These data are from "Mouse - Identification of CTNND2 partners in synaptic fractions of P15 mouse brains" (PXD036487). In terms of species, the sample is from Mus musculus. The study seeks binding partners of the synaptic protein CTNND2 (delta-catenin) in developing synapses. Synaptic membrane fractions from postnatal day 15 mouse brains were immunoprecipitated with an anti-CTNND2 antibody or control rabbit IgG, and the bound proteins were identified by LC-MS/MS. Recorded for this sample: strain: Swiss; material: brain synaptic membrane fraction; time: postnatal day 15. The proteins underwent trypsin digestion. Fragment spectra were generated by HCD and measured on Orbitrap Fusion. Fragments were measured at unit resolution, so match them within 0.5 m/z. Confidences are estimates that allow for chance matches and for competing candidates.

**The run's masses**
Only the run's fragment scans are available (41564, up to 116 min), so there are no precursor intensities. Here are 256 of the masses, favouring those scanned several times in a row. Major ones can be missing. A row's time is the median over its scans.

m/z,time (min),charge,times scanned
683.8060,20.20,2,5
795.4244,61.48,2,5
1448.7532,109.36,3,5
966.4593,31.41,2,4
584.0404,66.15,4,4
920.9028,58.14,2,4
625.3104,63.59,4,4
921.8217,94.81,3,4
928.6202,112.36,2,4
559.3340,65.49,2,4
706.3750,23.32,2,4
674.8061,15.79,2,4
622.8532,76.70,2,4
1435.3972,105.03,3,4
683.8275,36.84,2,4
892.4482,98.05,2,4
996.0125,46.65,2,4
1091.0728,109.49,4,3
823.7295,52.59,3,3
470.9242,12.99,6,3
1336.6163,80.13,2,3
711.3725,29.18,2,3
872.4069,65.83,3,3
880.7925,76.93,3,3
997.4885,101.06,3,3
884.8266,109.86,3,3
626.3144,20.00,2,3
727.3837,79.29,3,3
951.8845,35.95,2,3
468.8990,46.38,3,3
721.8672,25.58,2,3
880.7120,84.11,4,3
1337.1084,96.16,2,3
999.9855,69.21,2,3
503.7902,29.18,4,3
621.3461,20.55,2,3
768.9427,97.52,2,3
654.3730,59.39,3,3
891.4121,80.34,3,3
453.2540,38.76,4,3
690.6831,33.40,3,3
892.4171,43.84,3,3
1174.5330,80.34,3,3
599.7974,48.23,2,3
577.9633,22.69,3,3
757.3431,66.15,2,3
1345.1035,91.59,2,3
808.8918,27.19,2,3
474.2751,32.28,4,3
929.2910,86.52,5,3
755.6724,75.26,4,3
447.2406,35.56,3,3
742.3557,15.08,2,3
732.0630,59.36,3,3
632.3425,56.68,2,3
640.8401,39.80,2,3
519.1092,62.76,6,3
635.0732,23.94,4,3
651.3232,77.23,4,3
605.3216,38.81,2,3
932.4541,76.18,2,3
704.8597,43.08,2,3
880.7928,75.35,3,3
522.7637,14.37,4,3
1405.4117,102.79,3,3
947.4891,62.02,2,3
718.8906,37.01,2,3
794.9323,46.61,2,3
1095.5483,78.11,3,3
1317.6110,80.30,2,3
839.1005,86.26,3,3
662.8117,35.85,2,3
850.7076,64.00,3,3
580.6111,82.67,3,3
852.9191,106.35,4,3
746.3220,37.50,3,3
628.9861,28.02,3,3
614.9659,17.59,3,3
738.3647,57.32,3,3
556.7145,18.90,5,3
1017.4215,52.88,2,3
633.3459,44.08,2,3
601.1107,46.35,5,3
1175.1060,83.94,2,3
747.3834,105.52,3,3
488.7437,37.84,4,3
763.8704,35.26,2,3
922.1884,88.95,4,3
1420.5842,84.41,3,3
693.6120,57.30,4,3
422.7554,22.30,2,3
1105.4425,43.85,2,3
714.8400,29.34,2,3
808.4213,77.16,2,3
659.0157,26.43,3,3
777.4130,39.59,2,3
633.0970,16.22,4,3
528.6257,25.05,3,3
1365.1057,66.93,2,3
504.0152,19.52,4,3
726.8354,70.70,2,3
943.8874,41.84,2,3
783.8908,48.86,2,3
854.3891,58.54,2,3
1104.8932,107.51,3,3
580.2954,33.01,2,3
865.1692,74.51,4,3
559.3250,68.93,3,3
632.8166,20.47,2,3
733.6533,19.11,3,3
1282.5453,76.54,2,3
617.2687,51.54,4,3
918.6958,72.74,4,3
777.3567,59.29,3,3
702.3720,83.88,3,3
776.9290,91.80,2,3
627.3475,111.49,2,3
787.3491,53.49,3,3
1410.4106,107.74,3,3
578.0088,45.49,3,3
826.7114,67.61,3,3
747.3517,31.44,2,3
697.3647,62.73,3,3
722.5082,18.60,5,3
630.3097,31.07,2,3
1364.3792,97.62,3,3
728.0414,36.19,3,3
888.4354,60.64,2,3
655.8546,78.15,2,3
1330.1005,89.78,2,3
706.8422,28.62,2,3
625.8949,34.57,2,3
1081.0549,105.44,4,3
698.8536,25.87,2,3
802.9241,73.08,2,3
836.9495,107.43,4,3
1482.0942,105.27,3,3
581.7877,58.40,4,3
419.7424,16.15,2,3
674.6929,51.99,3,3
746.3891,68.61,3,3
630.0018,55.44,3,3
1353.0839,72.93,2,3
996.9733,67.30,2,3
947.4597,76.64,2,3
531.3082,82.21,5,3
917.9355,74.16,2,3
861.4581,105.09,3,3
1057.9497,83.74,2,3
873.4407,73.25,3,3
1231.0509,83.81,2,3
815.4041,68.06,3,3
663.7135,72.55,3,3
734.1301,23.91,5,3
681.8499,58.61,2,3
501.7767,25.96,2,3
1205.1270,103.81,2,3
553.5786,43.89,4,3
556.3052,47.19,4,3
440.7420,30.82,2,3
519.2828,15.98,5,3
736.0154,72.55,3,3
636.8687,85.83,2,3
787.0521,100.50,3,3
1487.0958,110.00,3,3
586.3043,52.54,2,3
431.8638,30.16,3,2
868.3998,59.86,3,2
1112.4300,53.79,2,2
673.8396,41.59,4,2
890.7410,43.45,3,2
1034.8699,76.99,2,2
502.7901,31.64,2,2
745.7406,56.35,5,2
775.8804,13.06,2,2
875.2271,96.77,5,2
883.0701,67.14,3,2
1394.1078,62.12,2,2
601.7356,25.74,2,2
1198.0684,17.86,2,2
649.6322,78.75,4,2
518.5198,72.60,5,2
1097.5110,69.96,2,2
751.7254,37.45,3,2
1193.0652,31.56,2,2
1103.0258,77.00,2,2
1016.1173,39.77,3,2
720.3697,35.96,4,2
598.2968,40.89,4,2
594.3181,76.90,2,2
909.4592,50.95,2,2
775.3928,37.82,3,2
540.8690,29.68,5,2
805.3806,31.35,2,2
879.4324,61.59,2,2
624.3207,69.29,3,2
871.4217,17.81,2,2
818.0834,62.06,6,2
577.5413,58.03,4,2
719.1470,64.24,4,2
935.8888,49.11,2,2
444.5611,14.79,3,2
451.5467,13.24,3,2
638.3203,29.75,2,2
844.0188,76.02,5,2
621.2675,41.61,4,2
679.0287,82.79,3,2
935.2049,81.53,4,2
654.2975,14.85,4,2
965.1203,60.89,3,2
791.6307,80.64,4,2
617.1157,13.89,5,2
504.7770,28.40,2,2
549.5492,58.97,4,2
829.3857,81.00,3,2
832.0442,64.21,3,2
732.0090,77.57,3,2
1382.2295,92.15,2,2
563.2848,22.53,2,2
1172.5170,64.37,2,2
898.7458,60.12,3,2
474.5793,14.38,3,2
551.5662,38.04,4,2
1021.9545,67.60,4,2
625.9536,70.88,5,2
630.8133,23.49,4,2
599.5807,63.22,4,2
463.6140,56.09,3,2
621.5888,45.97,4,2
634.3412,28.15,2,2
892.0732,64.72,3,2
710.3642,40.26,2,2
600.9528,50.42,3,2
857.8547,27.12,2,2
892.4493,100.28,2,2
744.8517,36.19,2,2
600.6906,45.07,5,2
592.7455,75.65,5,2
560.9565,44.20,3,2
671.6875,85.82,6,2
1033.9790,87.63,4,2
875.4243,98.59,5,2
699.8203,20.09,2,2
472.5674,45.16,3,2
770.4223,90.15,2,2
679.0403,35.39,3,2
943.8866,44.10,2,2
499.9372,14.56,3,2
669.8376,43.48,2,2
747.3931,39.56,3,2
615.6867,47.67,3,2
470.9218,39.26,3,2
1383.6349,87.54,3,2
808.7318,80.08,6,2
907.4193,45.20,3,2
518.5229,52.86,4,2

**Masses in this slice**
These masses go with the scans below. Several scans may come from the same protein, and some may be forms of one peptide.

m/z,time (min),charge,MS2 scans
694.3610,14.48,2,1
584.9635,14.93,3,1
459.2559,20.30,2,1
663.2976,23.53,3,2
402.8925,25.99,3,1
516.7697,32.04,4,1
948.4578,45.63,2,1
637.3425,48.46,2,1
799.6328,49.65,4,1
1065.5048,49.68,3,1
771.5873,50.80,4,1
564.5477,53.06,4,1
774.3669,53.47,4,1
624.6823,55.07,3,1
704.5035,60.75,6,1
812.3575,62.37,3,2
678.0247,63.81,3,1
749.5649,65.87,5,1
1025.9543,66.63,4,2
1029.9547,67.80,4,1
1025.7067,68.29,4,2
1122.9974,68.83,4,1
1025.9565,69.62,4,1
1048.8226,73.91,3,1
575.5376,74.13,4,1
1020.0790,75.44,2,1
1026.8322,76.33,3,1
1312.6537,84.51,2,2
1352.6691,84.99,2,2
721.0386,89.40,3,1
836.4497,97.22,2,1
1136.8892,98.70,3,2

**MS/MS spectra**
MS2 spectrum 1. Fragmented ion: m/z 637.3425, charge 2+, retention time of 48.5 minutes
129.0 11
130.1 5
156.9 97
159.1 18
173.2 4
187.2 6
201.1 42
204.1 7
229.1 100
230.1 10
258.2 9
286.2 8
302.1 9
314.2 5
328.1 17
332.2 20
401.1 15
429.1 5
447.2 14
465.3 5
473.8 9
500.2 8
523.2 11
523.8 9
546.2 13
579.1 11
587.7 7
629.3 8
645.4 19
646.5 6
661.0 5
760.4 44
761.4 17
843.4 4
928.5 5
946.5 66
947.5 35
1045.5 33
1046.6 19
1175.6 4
Interpretation: VEVWDVVDKGK (confident, 99%)
From: Rab-like protein 6 (Rabl6, Q5U3K5)
Peak assignments: 204.1 y2, 332.2 y3, 447.2 y4, 546.2 y5, 645.4 y6, 760.4 y7, 946.5 y8, 473.8 y8 2+, 1045.5 y9, 523.2 y9 2+, 587.7 y10 2+, 229.1 b2, 328.1 b3, 629.3 b5, 129.0 y1-H2O, 187.2 y2-NH3, 429.1 y4-H2O, 928.5 y8-H2O, 201.1 a2, 159.1 immonium W, 646.5 y6 isotope, 761.4 y7 isotope, 947.5 y8 isotope, 1046.6 y9 isotope

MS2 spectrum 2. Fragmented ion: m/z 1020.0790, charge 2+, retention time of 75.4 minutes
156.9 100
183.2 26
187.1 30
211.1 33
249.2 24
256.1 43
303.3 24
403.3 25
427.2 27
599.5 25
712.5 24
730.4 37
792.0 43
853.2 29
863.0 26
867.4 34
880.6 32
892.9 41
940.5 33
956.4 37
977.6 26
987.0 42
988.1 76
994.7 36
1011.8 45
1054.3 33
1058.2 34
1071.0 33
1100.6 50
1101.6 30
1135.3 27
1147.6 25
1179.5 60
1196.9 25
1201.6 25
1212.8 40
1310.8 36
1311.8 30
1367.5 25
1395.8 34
Interpretation: AALFLQTLKNPLPEAEVGK (fairly confident, 90%)
From: Splicing factor, suppressor of white-apricot homolog (Sfswap, Q3USH5)
Peak assignments: 303.3 y3, 1395.8 y13, 892.9 y16 2+, 256.1 b3, 403.3 b4, 1100.6 b10, 599.5 b11 2+, 1310.8 b12, 187.1 y2-NH3, 1101.6 b10 isotope, 1311.8 b12 isotope

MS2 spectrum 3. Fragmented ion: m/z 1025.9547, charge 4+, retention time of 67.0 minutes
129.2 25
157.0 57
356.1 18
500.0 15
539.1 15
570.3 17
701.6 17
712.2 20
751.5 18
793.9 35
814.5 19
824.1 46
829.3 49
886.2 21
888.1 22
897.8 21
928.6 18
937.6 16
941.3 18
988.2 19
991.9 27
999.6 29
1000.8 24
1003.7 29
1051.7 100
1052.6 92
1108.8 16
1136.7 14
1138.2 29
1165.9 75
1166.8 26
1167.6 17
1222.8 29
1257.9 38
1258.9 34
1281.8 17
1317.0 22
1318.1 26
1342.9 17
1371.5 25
Interpretation: VGAKGPQQDSDSDDGEALGGNPMVAGFQDDVDIEDQTHGK picked at isotope +1 (tentative, 45%); VGAKGPQQDSDSDDGEALGGN[+0.9840]PMVAGFQDDVDIEDQTHGK (doubtful, 25%); VGAKGPQQDSDSDDGEALGGNPMVAGFQ[+0.9840]DDVDIEDQTHGK (doubtful, 10%)
From: Rab-like protein 6 (Rabl6, Q5U3K5)
Peak assignments (top candidate): 570.3 y5, 814.5 y7, 1371.5 y12, 824.1 y14 2+, 888.1 y16 2+, 937.6 y17 2+, 1051.7 y19 2+, 1108.8 y20 2+, 1136.7 y21 2+, 1165.9 y22 2+, 1257.9 y24 2+, 157.0 b2, 356.1 b4, 793.9 b16 2+, 829.3 b17 2+, 886.2 b18 2+, 129.2 a2 or y1-H2O

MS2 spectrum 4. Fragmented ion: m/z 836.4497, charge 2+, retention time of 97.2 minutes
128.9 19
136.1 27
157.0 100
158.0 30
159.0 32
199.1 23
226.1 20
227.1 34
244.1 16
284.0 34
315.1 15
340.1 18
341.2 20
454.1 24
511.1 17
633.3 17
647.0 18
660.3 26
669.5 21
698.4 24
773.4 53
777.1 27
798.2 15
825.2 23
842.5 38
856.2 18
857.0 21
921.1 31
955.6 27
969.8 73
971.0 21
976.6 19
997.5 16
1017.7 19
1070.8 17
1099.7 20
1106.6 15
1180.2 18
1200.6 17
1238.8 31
Interpretation: PRSPQPPSRQAEPPK (leaning, 75%)
Peak assignments: 244.1 y2, 669.5 y6, 825.2 y7, 1106.6 y10, 128.9 y1-H2O, 227.1 y2-NH3, 226.1 a2 or y2-H2O, 341.2 b3 or y3

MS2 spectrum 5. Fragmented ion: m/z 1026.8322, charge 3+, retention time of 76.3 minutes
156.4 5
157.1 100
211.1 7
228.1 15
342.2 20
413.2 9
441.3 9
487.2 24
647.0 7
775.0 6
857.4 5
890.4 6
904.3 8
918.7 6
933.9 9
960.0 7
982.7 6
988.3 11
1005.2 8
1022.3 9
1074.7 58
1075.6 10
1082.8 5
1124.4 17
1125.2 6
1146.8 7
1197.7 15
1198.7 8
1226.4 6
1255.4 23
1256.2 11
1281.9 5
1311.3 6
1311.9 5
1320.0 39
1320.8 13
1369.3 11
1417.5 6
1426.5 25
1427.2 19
Interpretation: VQNVEDFVPEDGLDRSFLEDTSVPKDK (fairly confident, 90%)
From: Rab-like protein 6 (Rabl6, Q5U3K5)
Peak assignments: 487.2 y4, 904.3 y16 2+, 1074.7 y19 2+, 1124.4 y20 2+, 1197.7 y21 2+, 1320.0 y23 2+, 1369.3 y24 2+, 1426.5 y25 2+, 228.1 b2, 342.2 b3, 441.3 b4, 857.4 b15 2+, 211.1 b2-NH3, 933.9 b25-H2O 3+, 413.2 a4, 1255.4 y22 2+ or b11-NH3

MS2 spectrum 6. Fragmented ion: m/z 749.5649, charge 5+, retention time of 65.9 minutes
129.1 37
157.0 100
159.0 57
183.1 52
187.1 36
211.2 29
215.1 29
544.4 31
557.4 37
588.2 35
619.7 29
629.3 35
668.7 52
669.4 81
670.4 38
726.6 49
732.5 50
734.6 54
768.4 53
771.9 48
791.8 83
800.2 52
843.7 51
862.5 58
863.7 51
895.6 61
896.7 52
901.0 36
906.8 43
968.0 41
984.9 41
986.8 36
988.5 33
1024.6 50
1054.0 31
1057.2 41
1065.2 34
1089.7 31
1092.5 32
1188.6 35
Interpretation: no confident match

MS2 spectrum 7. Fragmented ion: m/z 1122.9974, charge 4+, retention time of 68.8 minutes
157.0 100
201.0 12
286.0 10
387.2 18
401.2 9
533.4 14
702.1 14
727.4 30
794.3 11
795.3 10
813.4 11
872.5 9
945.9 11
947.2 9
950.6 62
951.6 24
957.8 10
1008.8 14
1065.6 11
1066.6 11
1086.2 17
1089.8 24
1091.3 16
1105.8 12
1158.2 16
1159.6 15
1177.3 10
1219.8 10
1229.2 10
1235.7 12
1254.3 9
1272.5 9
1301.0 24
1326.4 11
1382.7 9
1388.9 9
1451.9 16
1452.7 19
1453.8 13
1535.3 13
Interpretation: LSEALAEDGNYSAVGFTYGSDYYDPSEPTEEEEPSKQ[+0.9840]REK (doubtful, 30%); LSEALAEDGNYSAVGFTYGSDYYDPSEPTEEEEPSKQR[+0.9840]EK (doubtful, 5%)
The peaks do not settle the modification site.
From: Splicing factor, suppressor of white-apricot homolog (Sfswap, Q3USH5), if the peptide is right
Peak assignments (top candidate): 1229.2 y20 2+, 1272.5 y21 2+, 1301.0 y22 2+, 1382.7 y23 2+, 1535.3 y26 2+, 201.0 b2, 401.2 b4, 1451.9 b27 2+, 1065.6 b21-H2O 2+

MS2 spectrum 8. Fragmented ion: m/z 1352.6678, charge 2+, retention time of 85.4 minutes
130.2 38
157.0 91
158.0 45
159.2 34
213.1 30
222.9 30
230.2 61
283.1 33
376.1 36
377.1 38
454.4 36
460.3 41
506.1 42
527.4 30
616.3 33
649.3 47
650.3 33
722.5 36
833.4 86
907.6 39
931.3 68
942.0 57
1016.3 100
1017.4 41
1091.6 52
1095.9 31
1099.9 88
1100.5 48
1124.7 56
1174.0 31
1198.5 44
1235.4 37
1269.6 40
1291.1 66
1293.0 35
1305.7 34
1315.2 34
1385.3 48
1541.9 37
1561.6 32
Interpretation: TQEFPAPAAETGAETSVALALGTDTQK (fairly confident, 90%)
From: TBC1 domain family member 10B (Tbc1d10b, Q8BHL3)
Peak assignments: 376.1 y3, 649.3 y6, 833.4 y8, 1561.6 y16, 1016.3 y21 2+, 1099.9 y23 2+, 1174.0 y24 2+, 230.2 b2, 506.1 b4, 213.1 b2-NH3

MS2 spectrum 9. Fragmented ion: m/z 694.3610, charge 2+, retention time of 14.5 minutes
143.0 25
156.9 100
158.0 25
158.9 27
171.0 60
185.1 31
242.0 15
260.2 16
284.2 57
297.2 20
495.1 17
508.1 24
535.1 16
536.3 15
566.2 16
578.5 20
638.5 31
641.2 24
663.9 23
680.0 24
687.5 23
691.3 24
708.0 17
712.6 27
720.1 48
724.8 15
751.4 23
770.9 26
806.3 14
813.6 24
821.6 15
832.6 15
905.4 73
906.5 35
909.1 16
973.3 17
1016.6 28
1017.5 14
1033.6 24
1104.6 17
Interpretation: AVLAQGQSSEQAAK (fairly confident, 90%)
From: Protein deacetylase HDAC6 (Hdac6, Q9Z2V5)
Peak assignments: 720.1 y7, 905.4 y9, 1033.6 y10, 1104.6 y11, 171.0 b2, 284.2 b3, 143.0 a2, 906.5 y9 isotope

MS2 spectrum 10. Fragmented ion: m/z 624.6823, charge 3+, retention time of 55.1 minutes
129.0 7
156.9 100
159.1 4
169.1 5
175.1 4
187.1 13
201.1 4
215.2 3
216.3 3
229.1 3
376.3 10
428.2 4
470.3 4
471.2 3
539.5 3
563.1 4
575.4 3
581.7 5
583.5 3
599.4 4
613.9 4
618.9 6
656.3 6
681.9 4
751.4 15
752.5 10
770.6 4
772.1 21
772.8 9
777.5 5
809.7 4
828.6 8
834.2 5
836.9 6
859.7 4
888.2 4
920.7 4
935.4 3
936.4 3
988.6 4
Interpretation: EAEPAAREVPAPALPVVR (fairly confident, 90%)
From: Ubiquitin carboxyl-terminal hydrolase 39 (Usp39, Q3TIX9)
Peak assignments: 175.1 y1, 187.1 y3 2+, 470.3 y4, 583.5 y5, 751.4 y7, 376.3 y7 2+, 772.1 y15 2+, 201.1 b2, 156.9 y1-H2O, 935.4 b9-H2O, 752.5 y7 isotope

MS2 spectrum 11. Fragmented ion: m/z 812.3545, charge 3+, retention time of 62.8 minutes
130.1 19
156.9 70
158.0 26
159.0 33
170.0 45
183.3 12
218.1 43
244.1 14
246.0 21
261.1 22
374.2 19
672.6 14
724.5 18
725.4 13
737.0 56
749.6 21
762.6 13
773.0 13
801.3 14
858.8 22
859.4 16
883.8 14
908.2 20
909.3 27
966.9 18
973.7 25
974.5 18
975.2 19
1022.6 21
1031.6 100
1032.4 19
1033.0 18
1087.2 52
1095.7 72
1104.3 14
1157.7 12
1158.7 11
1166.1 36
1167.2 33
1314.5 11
Interpretation: NMQDMVEDYRN[+0.9840]KYEDEINK (fairly confident, 85%)
From: Keratin, type II cytoskeletal 1 (KRT1, P04264, Homo sapiens) (or a close relative), a common contaminant
Peak assignments: 261.1 y2, 737.0 y11 2+, 858.8 y13 2+, 908.2 y14 2+, 973.7 y15 2+, 1095.7 y17 2+, 246.0 b2, 909.3 b14 2+, 966.9 b15 2+, 130.1 y1-NH3, 244.1 y2-NH3, 218.1 a2, 374.2 y3 or b3, 1022.6 b16-H2O 2+ or y16-H2O 2+, 1031.6 y16 2+ or b16 2+

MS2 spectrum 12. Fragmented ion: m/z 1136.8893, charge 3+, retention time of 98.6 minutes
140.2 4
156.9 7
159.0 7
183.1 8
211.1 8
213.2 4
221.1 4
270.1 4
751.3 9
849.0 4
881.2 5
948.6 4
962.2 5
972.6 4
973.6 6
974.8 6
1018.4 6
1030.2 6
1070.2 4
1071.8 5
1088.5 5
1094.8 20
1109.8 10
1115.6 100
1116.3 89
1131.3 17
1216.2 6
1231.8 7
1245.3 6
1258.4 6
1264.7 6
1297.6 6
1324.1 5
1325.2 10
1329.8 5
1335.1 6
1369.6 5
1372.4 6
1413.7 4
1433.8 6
Interpretation: unidentified

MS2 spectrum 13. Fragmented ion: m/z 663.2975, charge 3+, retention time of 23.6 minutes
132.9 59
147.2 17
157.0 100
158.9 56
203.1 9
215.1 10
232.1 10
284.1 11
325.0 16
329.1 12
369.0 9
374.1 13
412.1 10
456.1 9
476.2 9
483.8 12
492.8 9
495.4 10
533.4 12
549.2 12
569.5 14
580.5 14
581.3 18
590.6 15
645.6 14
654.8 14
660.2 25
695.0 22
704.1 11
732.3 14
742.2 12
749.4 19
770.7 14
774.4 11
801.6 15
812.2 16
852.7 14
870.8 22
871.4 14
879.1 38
Interpretation: not identified

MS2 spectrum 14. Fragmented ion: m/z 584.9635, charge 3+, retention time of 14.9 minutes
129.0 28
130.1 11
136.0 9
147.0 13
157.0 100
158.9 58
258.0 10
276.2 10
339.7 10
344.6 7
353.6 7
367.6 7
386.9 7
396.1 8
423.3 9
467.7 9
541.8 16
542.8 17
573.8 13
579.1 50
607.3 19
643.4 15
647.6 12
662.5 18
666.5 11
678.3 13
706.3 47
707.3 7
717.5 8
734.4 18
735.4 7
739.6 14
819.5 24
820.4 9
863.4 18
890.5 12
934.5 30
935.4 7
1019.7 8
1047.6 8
Interpretation: EGRYTVLAESKNEEK (confident, 99%)
From: Splicing factor, suppressor of white-apricot homolog (Sfswap, Q3USH5)
Peak assignments: 147.0 y1, 276.2 y2, 734.4 y6, 863.4 y7, 934.5 y8, 467.7 y8 2+, 1047.6 y9, 573.8 y10 2+, 607.3 b5, 353.6 b6 2+, 819.5 b7, 890.5 b8, 1019.7 b9, 739.6 b13 2+, 717.5 y6-NH3, 423.3 y7-H2O 2+, 158.9 a2, 706.3 y12 2+ or b6, 579.1 parent-H2O 3+, 136.0 immonium Y, 735.4 y6 isotope, 820.4 b7 isotope, 935.4 y8 isotope

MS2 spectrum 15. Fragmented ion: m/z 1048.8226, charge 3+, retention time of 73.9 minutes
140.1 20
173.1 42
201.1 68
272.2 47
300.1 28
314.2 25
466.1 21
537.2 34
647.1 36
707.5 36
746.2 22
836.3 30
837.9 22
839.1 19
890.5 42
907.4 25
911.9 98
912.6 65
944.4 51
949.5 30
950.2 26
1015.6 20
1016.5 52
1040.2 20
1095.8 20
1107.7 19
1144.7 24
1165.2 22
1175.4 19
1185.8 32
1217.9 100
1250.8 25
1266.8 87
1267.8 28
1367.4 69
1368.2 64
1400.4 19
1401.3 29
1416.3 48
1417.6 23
Interpretation: SLLPSDPM[+15.9949]PSKNISLS[+79.9663]SEEEAEGLAGHPR (doubtful, 30%); SLLPSDPM[+15.9949]PSKNISLSS[+79.9663]EEEAEGLAGHPR (doubtful, 30%); SLLPSDPM[+15.9949]PSKNIS[+79.9663]LSSEEEAEGLAGHPR (doubtful, 25%); SLLPSDPM[+15.9949]PS[+79.9663]KNISLSSEEEAEGLAGHPR (doubtful, 10%)
The peaks do not settle the modification site.
From: Rab-like protein 6 (Rabl6, Q5U3K5)
Peak assignments (top candidate): 272.2 y2, 466.1 y4, 537.2 y5, 707.5 y7, 836.3 y8, 907.4 y9, 1144.7 y21 2+, 1217.9 y22 2+, 1266.8 y23 2+, 1416.3 y26 2+, 944.4 y26 3+, 201.1 b2, 314.2 b3, 173.1 a2, 1095.8 y21-H3PO4 2+ or y20 2+, 1367.4 y26-H3PO4 2+ or y25 2+, 1016.5 parent-H3PO4 3+

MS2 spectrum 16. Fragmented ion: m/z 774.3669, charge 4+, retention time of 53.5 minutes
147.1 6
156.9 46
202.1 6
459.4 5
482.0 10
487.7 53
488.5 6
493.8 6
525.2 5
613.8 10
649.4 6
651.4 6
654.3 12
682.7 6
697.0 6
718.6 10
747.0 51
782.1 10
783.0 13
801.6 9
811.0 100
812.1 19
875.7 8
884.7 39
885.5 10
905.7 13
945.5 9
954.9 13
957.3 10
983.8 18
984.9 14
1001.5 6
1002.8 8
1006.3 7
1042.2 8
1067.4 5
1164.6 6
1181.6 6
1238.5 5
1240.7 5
Interpretation: SGGGGGRFSSCGGGGGSFGAGGGFGSRSLVNLGGSK picked at isotope +2 (fairly confident, 90%)
From: Keratin, type II cytoskeletal 1 (KRT1, P04264, Homo sapiens) (or a close relative), a common contaminant
Peak assignments: 147.1 y1, 718.6 y15 2+, 747.0 y16 2+, 811.0 y18 2+, 884.7 y19 2+, 1042.2 y24 2+, 945.5 y32 3+, 983.8 y34 3+, 202.1 b3, 1067.4 b13, 1181.6 b15, 1238.5 b16, 875.7 y19-H2O 2+, 654.3 b17-H2O 2+

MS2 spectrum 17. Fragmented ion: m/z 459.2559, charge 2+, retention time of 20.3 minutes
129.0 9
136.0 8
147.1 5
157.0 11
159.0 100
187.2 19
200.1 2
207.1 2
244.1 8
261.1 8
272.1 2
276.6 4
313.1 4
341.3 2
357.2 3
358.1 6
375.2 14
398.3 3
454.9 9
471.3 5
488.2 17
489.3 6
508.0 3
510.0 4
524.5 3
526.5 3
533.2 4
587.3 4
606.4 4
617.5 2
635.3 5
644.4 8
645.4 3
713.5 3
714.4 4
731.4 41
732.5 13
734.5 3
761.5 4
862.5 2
Interpretation: SVSGVLNGGK (confident, 99%)
From: Fibroblast growth factor 13 (Fgf13, P70377)
Peak assignments: 147.1 y1, 261.1 y3, 375.2 y4, 488.2 y5, 587.3 y6, 644.4 y7, 731.4 y8, 187.2 b2, 129.0 y1-H2O, 244.1 y3-NH3, 358.1 y4-NH3, 471.3 y5-NH3, 713.5 y8-H2O, 313.1 b4-H2O, 159.0 a2, 489.3 y5 isotope, 645.4 y7 isotope, 732.5 y8 isotope

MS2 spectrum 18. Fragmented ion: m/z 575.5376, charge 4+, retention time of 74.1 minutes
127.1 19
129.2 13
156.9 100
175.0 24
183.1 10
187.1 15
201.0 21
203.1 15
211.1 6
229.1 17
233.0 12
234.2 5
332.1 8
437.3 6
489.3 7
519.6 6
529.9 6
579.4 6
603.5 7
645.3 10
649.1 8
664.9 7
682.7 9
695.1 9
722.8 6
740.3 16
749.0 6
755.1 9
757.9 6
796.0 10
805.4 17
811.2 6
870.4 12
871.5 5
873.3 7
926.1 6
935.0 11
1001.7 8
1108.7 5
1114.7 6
Interpretation: AMEVEMEDLHLQIDDIAKAK (confident, 99%)
From: Unconventional myosin-XVIIIa (Myo18a, Q9JMH9)
Peak assignments: 645.3 y6, 873.3 y8, 437.3 y8 2+, 1001.7 y9, 682.7 y12 2+, 740.3 y13 2+, 805.4 y14 2+, 870.4 y15 2+, 935.0 y16 2+, 203.1 b2, 332.1 b3, 201.0 y2-NH3, 796.0 y14-H2O 2+, 926.1 y16-H2O 2+, 175.0 a2

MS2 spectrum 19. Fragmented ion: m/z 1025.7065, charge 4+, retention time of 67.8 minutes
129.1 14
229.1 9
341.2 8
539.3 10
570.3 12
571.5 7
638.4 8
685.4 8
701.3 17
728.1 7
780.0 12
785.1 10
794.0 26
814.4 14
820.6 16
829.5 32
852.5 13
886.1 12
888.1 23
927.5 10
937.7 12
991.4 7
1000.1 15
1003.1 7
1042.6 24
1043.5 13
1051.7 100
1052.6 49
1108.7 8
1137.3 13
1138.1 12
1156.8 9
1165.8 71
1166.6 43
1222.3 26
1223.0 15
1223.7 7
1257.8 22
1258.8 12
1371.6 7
Interpretation: VGAKGPQQDSDSDDGEALGGNPMVAGFQDDVDIEDQTHGK (confident, 99%)
From: Rab-like protein 6 (Rabl6, Q5U3K5)
Peak assignments: 341.2 y3, 570.3 y5, 685.4 y6, 814.4 y7, 927.5 y8, 1042.6 y9, 1371.6 y12, 852.5 y15 2+, 888.1 y16 2+, 937.7 y17 2+, 1003.1 y18 2+, 1051.7 y19 2+, 1108.7 y20 2+, 1137.3 y21 2+, 1165.8 y22 2+, 1222.3 y23 2+, 1257.8 y24 2+, 638.4 b7, 701.3 b14 2+, 794.0 b16 2+, 829.5 b17 2+, 886.1 b18 2+, 1000.1 b21 2+, 1156.8 y22-H2O 2+, 129.1 a2 or y1-H2O, 1043.5 y9 isotope

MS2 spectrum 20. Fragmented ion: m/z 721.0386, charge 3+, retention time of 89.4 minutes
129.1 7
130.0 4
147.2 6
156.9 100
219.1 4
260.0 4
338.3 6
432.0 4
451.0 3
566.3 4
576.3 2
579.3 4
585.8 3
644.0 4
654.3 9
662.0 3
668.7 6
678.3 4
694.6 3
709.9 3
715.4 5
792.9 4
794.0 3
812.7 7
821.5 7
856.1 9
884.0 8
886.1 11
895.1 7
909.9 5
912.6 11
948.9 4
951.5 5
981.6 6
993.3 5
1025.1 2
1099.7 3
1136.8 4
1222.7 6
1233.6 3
Interpretation: [+42.0106]-SAHLQWMVVRNCSSFLIK (confident, 99%)
From: Large ribosomal subunit protein eL28 (Rpl28, P41105)
Peak assignments: 147.2 y1, 694.6 y6, 856.1 y14 2+, 912.6 y15 2+, 654.3 y16 3+, 678.3 y17 3+, 338.3 b3, 579.3 b5, 821.5 b14 2+, 895.1 b15 2+, 951.5 b16 2+, 129.1 y1-H2O, 886.1 b15-H2O 2+

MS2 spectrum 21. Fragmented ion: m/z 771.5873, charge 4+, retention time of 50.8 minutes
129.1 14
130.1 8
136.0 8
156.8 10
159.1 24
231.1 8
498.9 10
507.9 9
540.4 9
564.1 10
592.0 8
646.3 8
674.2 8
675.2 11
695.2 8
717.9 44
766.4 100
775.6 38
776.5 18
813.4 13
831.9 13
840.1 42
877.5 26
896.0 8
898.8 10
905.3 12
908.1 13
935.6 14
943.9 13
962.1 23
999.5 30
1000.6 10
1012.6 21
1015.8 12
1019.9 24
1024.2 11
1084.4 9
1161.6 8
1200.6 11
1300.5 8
Interpretation: SGPTSDNEEEDDEEDGSYLHPSLFASKK (fairly confident, 90%)
From: Splicing factor, suppressor of white-apricot homolog (Sfswap, Q3USH5)
Peak assignments: 877.5 y8, 507.9 y9 2+, 646.3 y11 2+, 717.9 y13 2+, 775.6 y14 2+, 840.1 y15 2+, 962.1 y17 2+, 1019.9 y18 2+, 1084.4 y19 2+, 999.5 y27 3+, 1161.6 b11, 129.1 y1-H2O, 766.4 y20 3+ or y14-H2O 2+, 136.0 immonium Y

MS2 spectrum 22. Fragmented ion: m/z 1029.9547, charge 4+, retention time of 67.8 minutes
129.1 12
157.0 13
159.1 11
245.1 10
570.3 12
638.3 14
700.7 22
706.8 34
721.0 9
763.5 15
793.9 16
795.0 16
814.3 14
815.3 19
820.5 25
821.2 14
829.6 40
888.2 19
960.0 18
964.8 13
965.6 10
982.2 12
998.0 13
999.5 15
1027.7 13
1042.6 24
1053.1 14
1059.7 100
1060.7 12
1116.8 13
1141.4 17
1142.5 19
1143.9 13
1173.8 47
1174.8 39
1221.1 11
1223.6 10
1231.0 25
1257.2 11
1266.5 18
Interpretation: VGAKGPQQDSDSDDGEALGGNPM[+15.9949]VAGFQDDVDIEDQTHGK picked at isotope +1 (fairly confident, 85%)
From: Rab-like protein 6 (Rabl6, Q5U3K5)
Peak assignments: 570.3 y5, 814.3 y7, 1042.6 y9, 1141.4 y10, 888.2 y16 2+, 1059.7 y19 2+, 1116.8 y20 2+, 1173.8 y22 2+, 157.0 b2, 638.3 b7, 700.7 b14 2+, 793.9 b16 2+, 829.6 b17 2+, 1221.1 y23-H2O 2+, 1142.5 a12, 129.1 a2 or y1-H2O, 820.5 y23 3+ or b17-H2O 2+

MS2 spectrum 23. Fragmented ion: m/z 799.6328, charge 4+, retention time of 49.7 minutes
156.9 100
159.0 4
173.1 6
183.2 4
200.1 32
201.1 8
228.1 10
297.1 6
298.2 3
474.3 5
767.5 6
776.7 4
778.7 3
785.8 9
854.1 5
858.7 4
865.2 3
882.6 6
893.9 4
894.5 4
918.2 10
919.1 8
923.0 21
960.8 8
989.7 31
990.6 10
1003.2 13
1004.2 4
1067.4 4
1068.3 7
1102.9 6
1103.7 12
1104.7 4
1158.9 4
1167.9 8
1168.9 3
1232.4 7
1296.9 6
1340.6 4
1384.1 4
Interpretation: NISLSSEEEAEGLAGHPRVAPQQCSEPETK picked at isotope +2 (confident, 98%)
From: Rab-like protein 6 (Rabl6, Q5U3K5)
Peak assignments: 474.3 y4, 785.8 y14 2+, 854.1 y15 2+, 882.6 y16 2+, 918.2 y17 2+, 1003.2 y19 2+, 1067.4 y20 2+, 1167.9 y22 2+, 1232.4 y23 2+, 1296.9 y24 2+, 893.9 y25 3+, 923.0 y26 3+, 960.8 y27 3+, 228.1 b2, 297.1 b3-H2O, 200.1 a2

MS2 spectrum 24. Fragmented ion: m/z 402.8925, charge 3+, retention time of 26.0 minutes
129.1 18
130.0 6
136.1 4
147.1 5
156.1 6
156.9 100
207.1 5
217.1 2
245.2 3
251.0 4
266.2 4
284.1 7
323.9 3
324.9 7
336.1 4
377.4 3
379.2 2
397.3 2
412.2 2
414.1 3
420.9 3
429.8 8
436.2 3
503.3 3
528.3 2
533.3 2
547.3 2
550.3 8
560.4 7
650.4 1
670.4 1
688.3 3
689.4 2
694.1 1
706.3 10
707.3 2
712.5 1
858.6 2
Interpretation: NSFGLKYLHK (confident, 99%)
From: Rab-like protein 6 (Rabl6, Q5U3K5)
Peak assignments: 147.1 y1, 284.1 y2, 397.3 y3, 560.4 y4, 688.3 y5, 858.6 y7, 429.8 y7 2+, 503.3 y8 2+, 129.1 y1-H2O, 266.2 y2-H2O, 379.2 y3-H2O, 136.1 immonium Y

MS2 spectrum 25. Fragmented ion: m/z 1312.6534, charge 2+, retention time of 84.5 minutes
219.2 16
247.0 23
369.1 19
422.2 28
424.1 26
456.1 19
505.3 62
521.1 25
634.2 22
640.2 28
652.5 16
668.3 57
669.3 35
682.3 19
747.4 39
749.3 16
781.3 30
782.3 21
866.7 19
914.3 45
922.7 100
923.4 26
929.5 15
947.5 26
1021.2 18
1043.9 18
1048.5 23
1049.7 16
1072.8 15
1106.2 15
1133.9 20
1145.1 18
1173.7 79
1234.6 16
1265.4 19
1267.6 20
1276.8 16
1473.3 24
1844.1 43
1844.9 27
Interpretation: FVEEYIPTQEIQVTSIHWNYK (fairly confident, 90%)
From: Rab-like protein 6 (Rabl6, Q5U3K5)
Peak assignments: 424.1 y3, 747.4 y5, 947.5 y7, 1048.5 y8, 1844.1 y15, 922.7 y15 2+, 247.0 b2, 505.3 b4, 668.3 b5, 781.3 b6, 929.5 y7-H2O, 219.2 a2, 1049.7 y8 isotope

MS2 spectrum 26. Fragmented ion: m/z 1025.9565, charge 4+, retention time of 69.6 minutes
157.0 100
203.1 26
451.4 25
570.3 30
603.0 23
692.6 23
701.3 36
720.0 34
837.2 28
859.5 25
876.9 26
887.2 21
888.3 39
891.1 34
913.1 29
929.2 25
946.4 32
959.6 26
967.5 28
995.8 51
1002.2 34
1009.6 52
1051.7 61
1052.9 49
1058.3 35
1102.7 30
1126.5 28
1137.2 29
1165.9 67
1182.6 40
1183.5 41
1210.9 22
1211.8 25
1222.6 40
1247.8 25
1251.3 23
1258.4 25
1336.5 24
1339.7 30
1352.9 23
Interpretation: VGAKGPQQDSDSDDGEALGGNPMVAGFQDDVDIEDQTHGK picked at isotope +1 (tentative, 50%)
From: Rab-like protein 6 (Rabl6, Q5U3K5), if the peptide is right
Peak assignments: 570.3 y5, 1051.7 y19 2+, 1137.2 y21 2+, 1165.9 y22 2+, 1222.6 y23 2+, 157.0 b2, 701.3 b14 2+

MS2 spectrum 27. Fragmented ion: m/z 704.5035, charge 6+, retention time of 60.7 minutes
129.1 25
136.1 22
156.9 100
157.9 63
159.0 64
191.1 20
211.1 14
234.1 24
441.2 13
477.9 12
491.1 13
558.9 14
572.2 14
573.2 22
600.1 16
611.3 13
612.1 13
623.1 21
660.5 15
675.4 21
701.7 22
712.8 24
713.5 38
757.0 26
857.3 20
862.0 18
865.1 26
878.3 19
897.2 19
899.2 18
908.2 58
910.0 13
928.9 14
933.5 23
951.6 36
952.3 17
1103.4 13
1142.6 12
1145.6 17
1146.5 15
Interpretation: unassigned

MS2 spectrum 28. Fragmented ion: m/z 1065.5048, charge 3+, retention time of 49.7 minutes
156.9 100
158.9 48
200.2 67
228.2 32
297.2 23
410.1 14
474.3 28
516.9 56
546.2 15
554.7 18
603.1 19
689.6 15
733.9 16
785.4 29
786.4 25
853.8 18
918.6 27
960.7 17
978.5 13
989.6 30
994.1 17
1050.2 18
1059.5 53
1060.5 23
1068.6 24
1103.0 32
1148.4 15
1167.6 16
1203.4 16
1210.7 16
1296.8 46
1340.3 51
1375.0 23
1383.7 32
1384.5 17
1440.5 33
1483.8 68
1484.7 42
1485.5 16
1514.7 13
Interpretation: NISLSSEEEAEGLAGHPRVAPQQCSEPETK picked at isotope +1 (fairly confident, 90%)
From: Rab-like protein 6 (Rabl6, Q5U3K5)
Peak assignments: 474.3 y4, 785.4 y14 2+, 853.8 y15 2+, 1103.0 y21 2+, 1167.6 y22 2+, 1296.8 y24 2+, 1340.3 y25 2+, 1383.7 y26 2+, 1440.5 y27 2+, 960.7 y27 3+, 1483.8 y28 2+, 228.2 b2, 994.1 y19-H2O 2+, 297.2 b3-H2O, 200.2 a2, 1059.5 parent-H2O 3+

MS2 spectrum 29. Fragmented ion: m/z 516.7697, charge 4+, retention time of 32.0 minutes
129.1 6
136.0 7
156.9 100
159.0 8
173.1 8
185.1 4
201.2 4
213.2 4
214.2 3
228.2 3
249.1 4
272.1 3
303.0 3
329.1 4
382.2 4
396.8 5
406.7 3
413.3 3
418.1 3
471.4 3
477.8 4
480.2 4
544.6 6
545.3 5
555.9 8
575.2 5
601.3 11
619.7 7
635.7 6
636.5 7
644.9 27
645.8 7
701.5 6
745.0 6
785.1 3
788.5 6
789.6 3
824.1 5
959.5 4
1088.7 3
Interpretation: ASSGDASSLSIEETNKLRAK (confident, 99%)
From: U4/U6.U5 tri-snRNP-associated protein 1 (Sart1, Q9Z315)
Peak assignments: 1088.7 y9, 644.9 y11 2+, 701.5 y12 2+, 745.0 y13 2+, 788.5 y14 2+, 824.1 y15 2+, 159.0 b2, 303.0 b4, 418.1 b5, 129.1 y1-H2O, 201.2 y2-NH3, 228.2 b3-H2O, 601.3 y10 2+ or y17-H2O 3+

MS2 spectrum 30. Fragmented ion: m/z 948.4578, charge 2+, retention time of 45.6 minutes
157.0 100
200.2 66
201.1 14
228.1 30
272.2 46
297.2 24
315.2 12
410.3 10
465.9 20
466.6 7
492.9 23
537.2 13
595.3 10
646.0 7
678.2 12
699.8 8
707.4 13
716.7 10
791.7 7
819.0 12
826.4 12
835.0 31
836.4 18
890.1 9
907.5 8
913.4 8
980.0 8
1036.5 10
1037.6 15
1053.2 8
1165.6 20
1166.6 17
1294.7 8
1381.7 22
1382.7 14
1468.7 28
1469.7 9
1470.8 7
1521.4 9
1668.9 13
Interpretation: NISLSSEEEAEGLAGHPR (confident, 99%)
From: Rab-like protein 6 (Rabl6, Q5U3K5)
Peak assignments: 272.2 y2, 537.2 y5, 707.4 y7, 836.4 y8, 907.5 y9, 1036.5 y10, 1165.6 y11, 1294.7 y12, 1381.7 y13, 1468.7 y14, 791.7 y15 2+, 1668.9 y16, 835.0 y16 2+, 228.1 b2, 315.2 b3, 157.0 y1-H2O, 297.2 b3-H2O, 410.3 b4-H2O, 200.2 a2, 1166.6 y11 isotope, 1382.7 y13 isotope

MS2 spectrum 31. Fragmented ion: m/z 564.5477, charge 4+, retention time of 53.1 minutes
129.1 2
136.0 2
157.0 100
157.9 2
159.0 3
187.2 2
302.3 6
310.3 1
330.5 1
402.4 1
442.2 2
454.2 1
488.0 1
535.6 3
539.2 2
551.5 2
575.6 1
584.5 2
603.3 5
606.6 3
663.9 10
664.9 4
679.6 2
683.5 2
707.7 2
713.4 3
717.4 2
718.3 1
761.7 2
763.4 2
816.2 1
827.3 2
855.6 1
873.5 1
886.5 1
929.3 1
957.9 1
Interpretation: KEAGTKEEPVAADVINPM[+15.9949]ALR (fairly confident, 90%)
From: U4/U6.U5 tri-snRNP-associated protein 1 (Sart1, Q9Z315)
Peak assignments: 603.3 y5, 302.3 y5 2+, 717.4 y6, 535.6 b10 2+, 606.6 b12 2+, 663.9 b13 2+, 713.4 b14 2+, 157.0 y1-H2O

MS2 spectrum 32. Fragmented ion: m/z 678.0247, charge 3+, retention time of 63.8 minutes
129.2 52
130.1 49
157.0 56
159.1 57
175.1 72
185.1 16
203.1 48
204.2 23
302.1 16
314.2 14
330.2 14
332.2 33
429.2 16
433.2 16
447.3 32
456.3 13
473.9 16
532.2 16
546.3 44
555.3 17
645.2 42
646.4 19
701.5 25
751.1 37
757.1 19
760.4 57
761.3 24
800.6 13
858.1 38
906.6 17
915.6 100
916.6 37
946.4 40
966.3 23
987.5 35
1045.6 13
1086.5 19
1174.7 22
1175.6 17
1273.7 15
Compared with scan 1, the neutral mass is about 758.38 Da heavier. Shared peaks include scan 1's y3, y4, y5, y6, y7, y8, y8 2+ and y9. Shifted by that mass: that scan's b2 to 987.5 (b9 here), b3 to 1086.5 (b10 here).
Interpretation: TTDDVVKVEVWDVVDKGK (confident, 99%)
From: Rab-like protein 6 (Rabl6, Q5U3K5)
Peak assignments: 332.2 y3, 447.3 y4, 546.3 y5, 645.2 y6, 760.4 y7, 946.4 y8, 473.9 y8 2+, 1045.6 y9, 1174.7 y10, 1273.7 y11, 701.5 y12 2+, 751.1 y13 2+, 800.6 y14 2+, 858.1 y15 2+, 915.6 y16 2+, 966.3 y17 2+, 203.1 b2, 433.2 b4, 532.2 b5, 987.5 b9, 1086.5 b10, 129.2 y1-H2O, 314.2 y3-H2O, 429.2 y4-H2O, 185.1 b2-H2O, 175.1 a2, 159.1 immonium W, 646.4 y6 isotope, 761.3 y7 isotope, 1175.6 y10 isotope

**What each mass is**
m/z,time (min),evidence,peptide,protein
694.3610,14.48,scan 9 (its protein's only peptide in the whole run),AVLAQGQSSEQAAK,Hdac6 (rests on one peptide)
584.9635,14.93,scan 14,EGRYTVLAESKNEEK,Sfswap
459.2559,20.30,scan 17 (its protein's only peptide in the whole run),SVSGVLNGGK,Fgf13 (rests on one peptide)
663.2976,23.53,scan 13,no label,-
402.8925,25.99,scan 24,NSFGLKYLHK,Rabl6
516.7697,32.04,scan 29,ASSGDASSLSIEETNKLRAK,Sart1
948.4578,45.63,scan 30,NISLSSEEEAEGLAGHPR,Rabl6
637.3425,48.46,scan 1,VEVWDVVDKGK,Rabl6
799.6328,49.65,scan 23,NISLSSEEEAEGLAGHPRVAPQQCSEPETK picked at isotope +2,Rabl6
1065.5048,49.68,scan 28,NISLSSEEEAEGLAGHPRVAPQQCSEPETK picked at isotope +1,Rabl6
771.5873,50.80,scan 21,SGPTSDNEEEDDEEDGSYLHPSLFASKK,Sfswap
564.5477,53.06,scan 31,KEAGTKEEPVAADVINPM[+15.9949]ALR,Sart1
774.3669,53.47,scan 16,SGGGGGRFSSCGGGGGSFGAGGGFGSRSLVNLGGSK picked at isotope +2,"KRT1 of Homo sapiens (or a close relative), a contaminant"
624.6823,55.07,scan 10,EAEPAAREVPAPALPVVR,Usp39
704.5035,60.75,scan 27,no label,-
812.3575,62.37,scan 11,NMQDMVEDYRN[+0.9840]KYEDEINK,"KRT1 of Homo sapiens (or a close relative), a contaminant"
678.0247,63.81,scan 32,TTDDVVKVEVWDVVDKGK,Rabl6
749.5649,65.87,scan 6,no label,-
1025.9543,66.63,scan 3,VGAKGPQQDSDSDDGEALGGNPMVAGFQDDVDIEDQTHGK picked at isotope +1 (modification uncertain),Rabl6
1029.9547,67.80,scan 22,VGAKGPQQDSDSDDGEALGGNPM[+15.9949]VAGFQDDVDIEDQTHGK picked at isotope +1,Rabl6
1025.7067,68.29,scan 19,VGAKGPQQDSDSDDGEALGGNPMVAGFQDDVDIEDQTHGK,Rabl6
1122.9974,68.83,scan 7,LSEALAEDGNYSAVGFTYGSDYYDPSEPTEEEEPSKQ[+0.9840]REK (only a guess),"Sfswap, if the peptide is right"
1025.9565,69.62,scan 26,VGAKGPQQDSDSDDGEALGGNPMVAGFQDDVDIEDQTHGK picked at isotope +1 (uncertain),"Rabl6, if the peptide is right"
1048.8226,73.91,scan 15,SLLPSDPM[+15.9949]PSKNISLS[+79.9663]SEEEAEGLAGHPR (site uncertain),Rabl6
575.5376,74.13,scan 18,AMEVEMEDLHLQIDDIAKAK,Myo18a
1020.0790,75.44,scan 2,AALFLQTLKNPLPEAEVGK,Sfswap
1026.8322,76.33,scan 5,VQNVEDFVPEDGLDRSFLEDTSVPKDK,Rabl6
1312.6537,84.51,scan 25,FVEEYIPTQEIQVTSIHWNYK,Rabl6
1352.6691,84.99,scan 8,TQEFPAPAAETGAETSVALALGTDTQK,Tbc1d10b
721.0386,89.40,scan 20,[+42.0106]-SAHLQWMVVRNCSSFLIK,Rpl28
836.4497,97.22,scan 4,PRSPQPPSRQAEPPK (uncertain),-
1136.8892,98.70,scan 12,no label,-

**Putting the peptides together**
- Scans 1, 3, 5, 15, 19, 22, 23, 24, 25, 28, 30 and 32: 9 peptides of Rab-like protein 6 (Rabl6, Q5U3K5). These scans cover residues 68-106, 216-225, 399-425 and 427-507 of its 725 residues. Scan 26 may belong here too.
- Scans 2, 14 and 21: 3 peptides of Splicing factor, suppressor of white-apricot homolog (Sfswap, Q3USH5). These scans cover residues 262-276, 279-306 and 684-702 of its 945 residues. Scan 7 may belong here too.
- Scans 11 and 16: 2 peptides of Keratin, type II cytoskeletal 1 (KRT1, P04264, Homo sapiens), a common contaminant. These scans cover residues 39-74 and 258-276 of its 644 residues.
- Scans 29 and 31: 2 peptides of U4/U6.U5 tri-snRNP-associated protein 1 (Sart1, Q9Z315). These scans cover residues 110-129 and 142-162 of its 806 residues.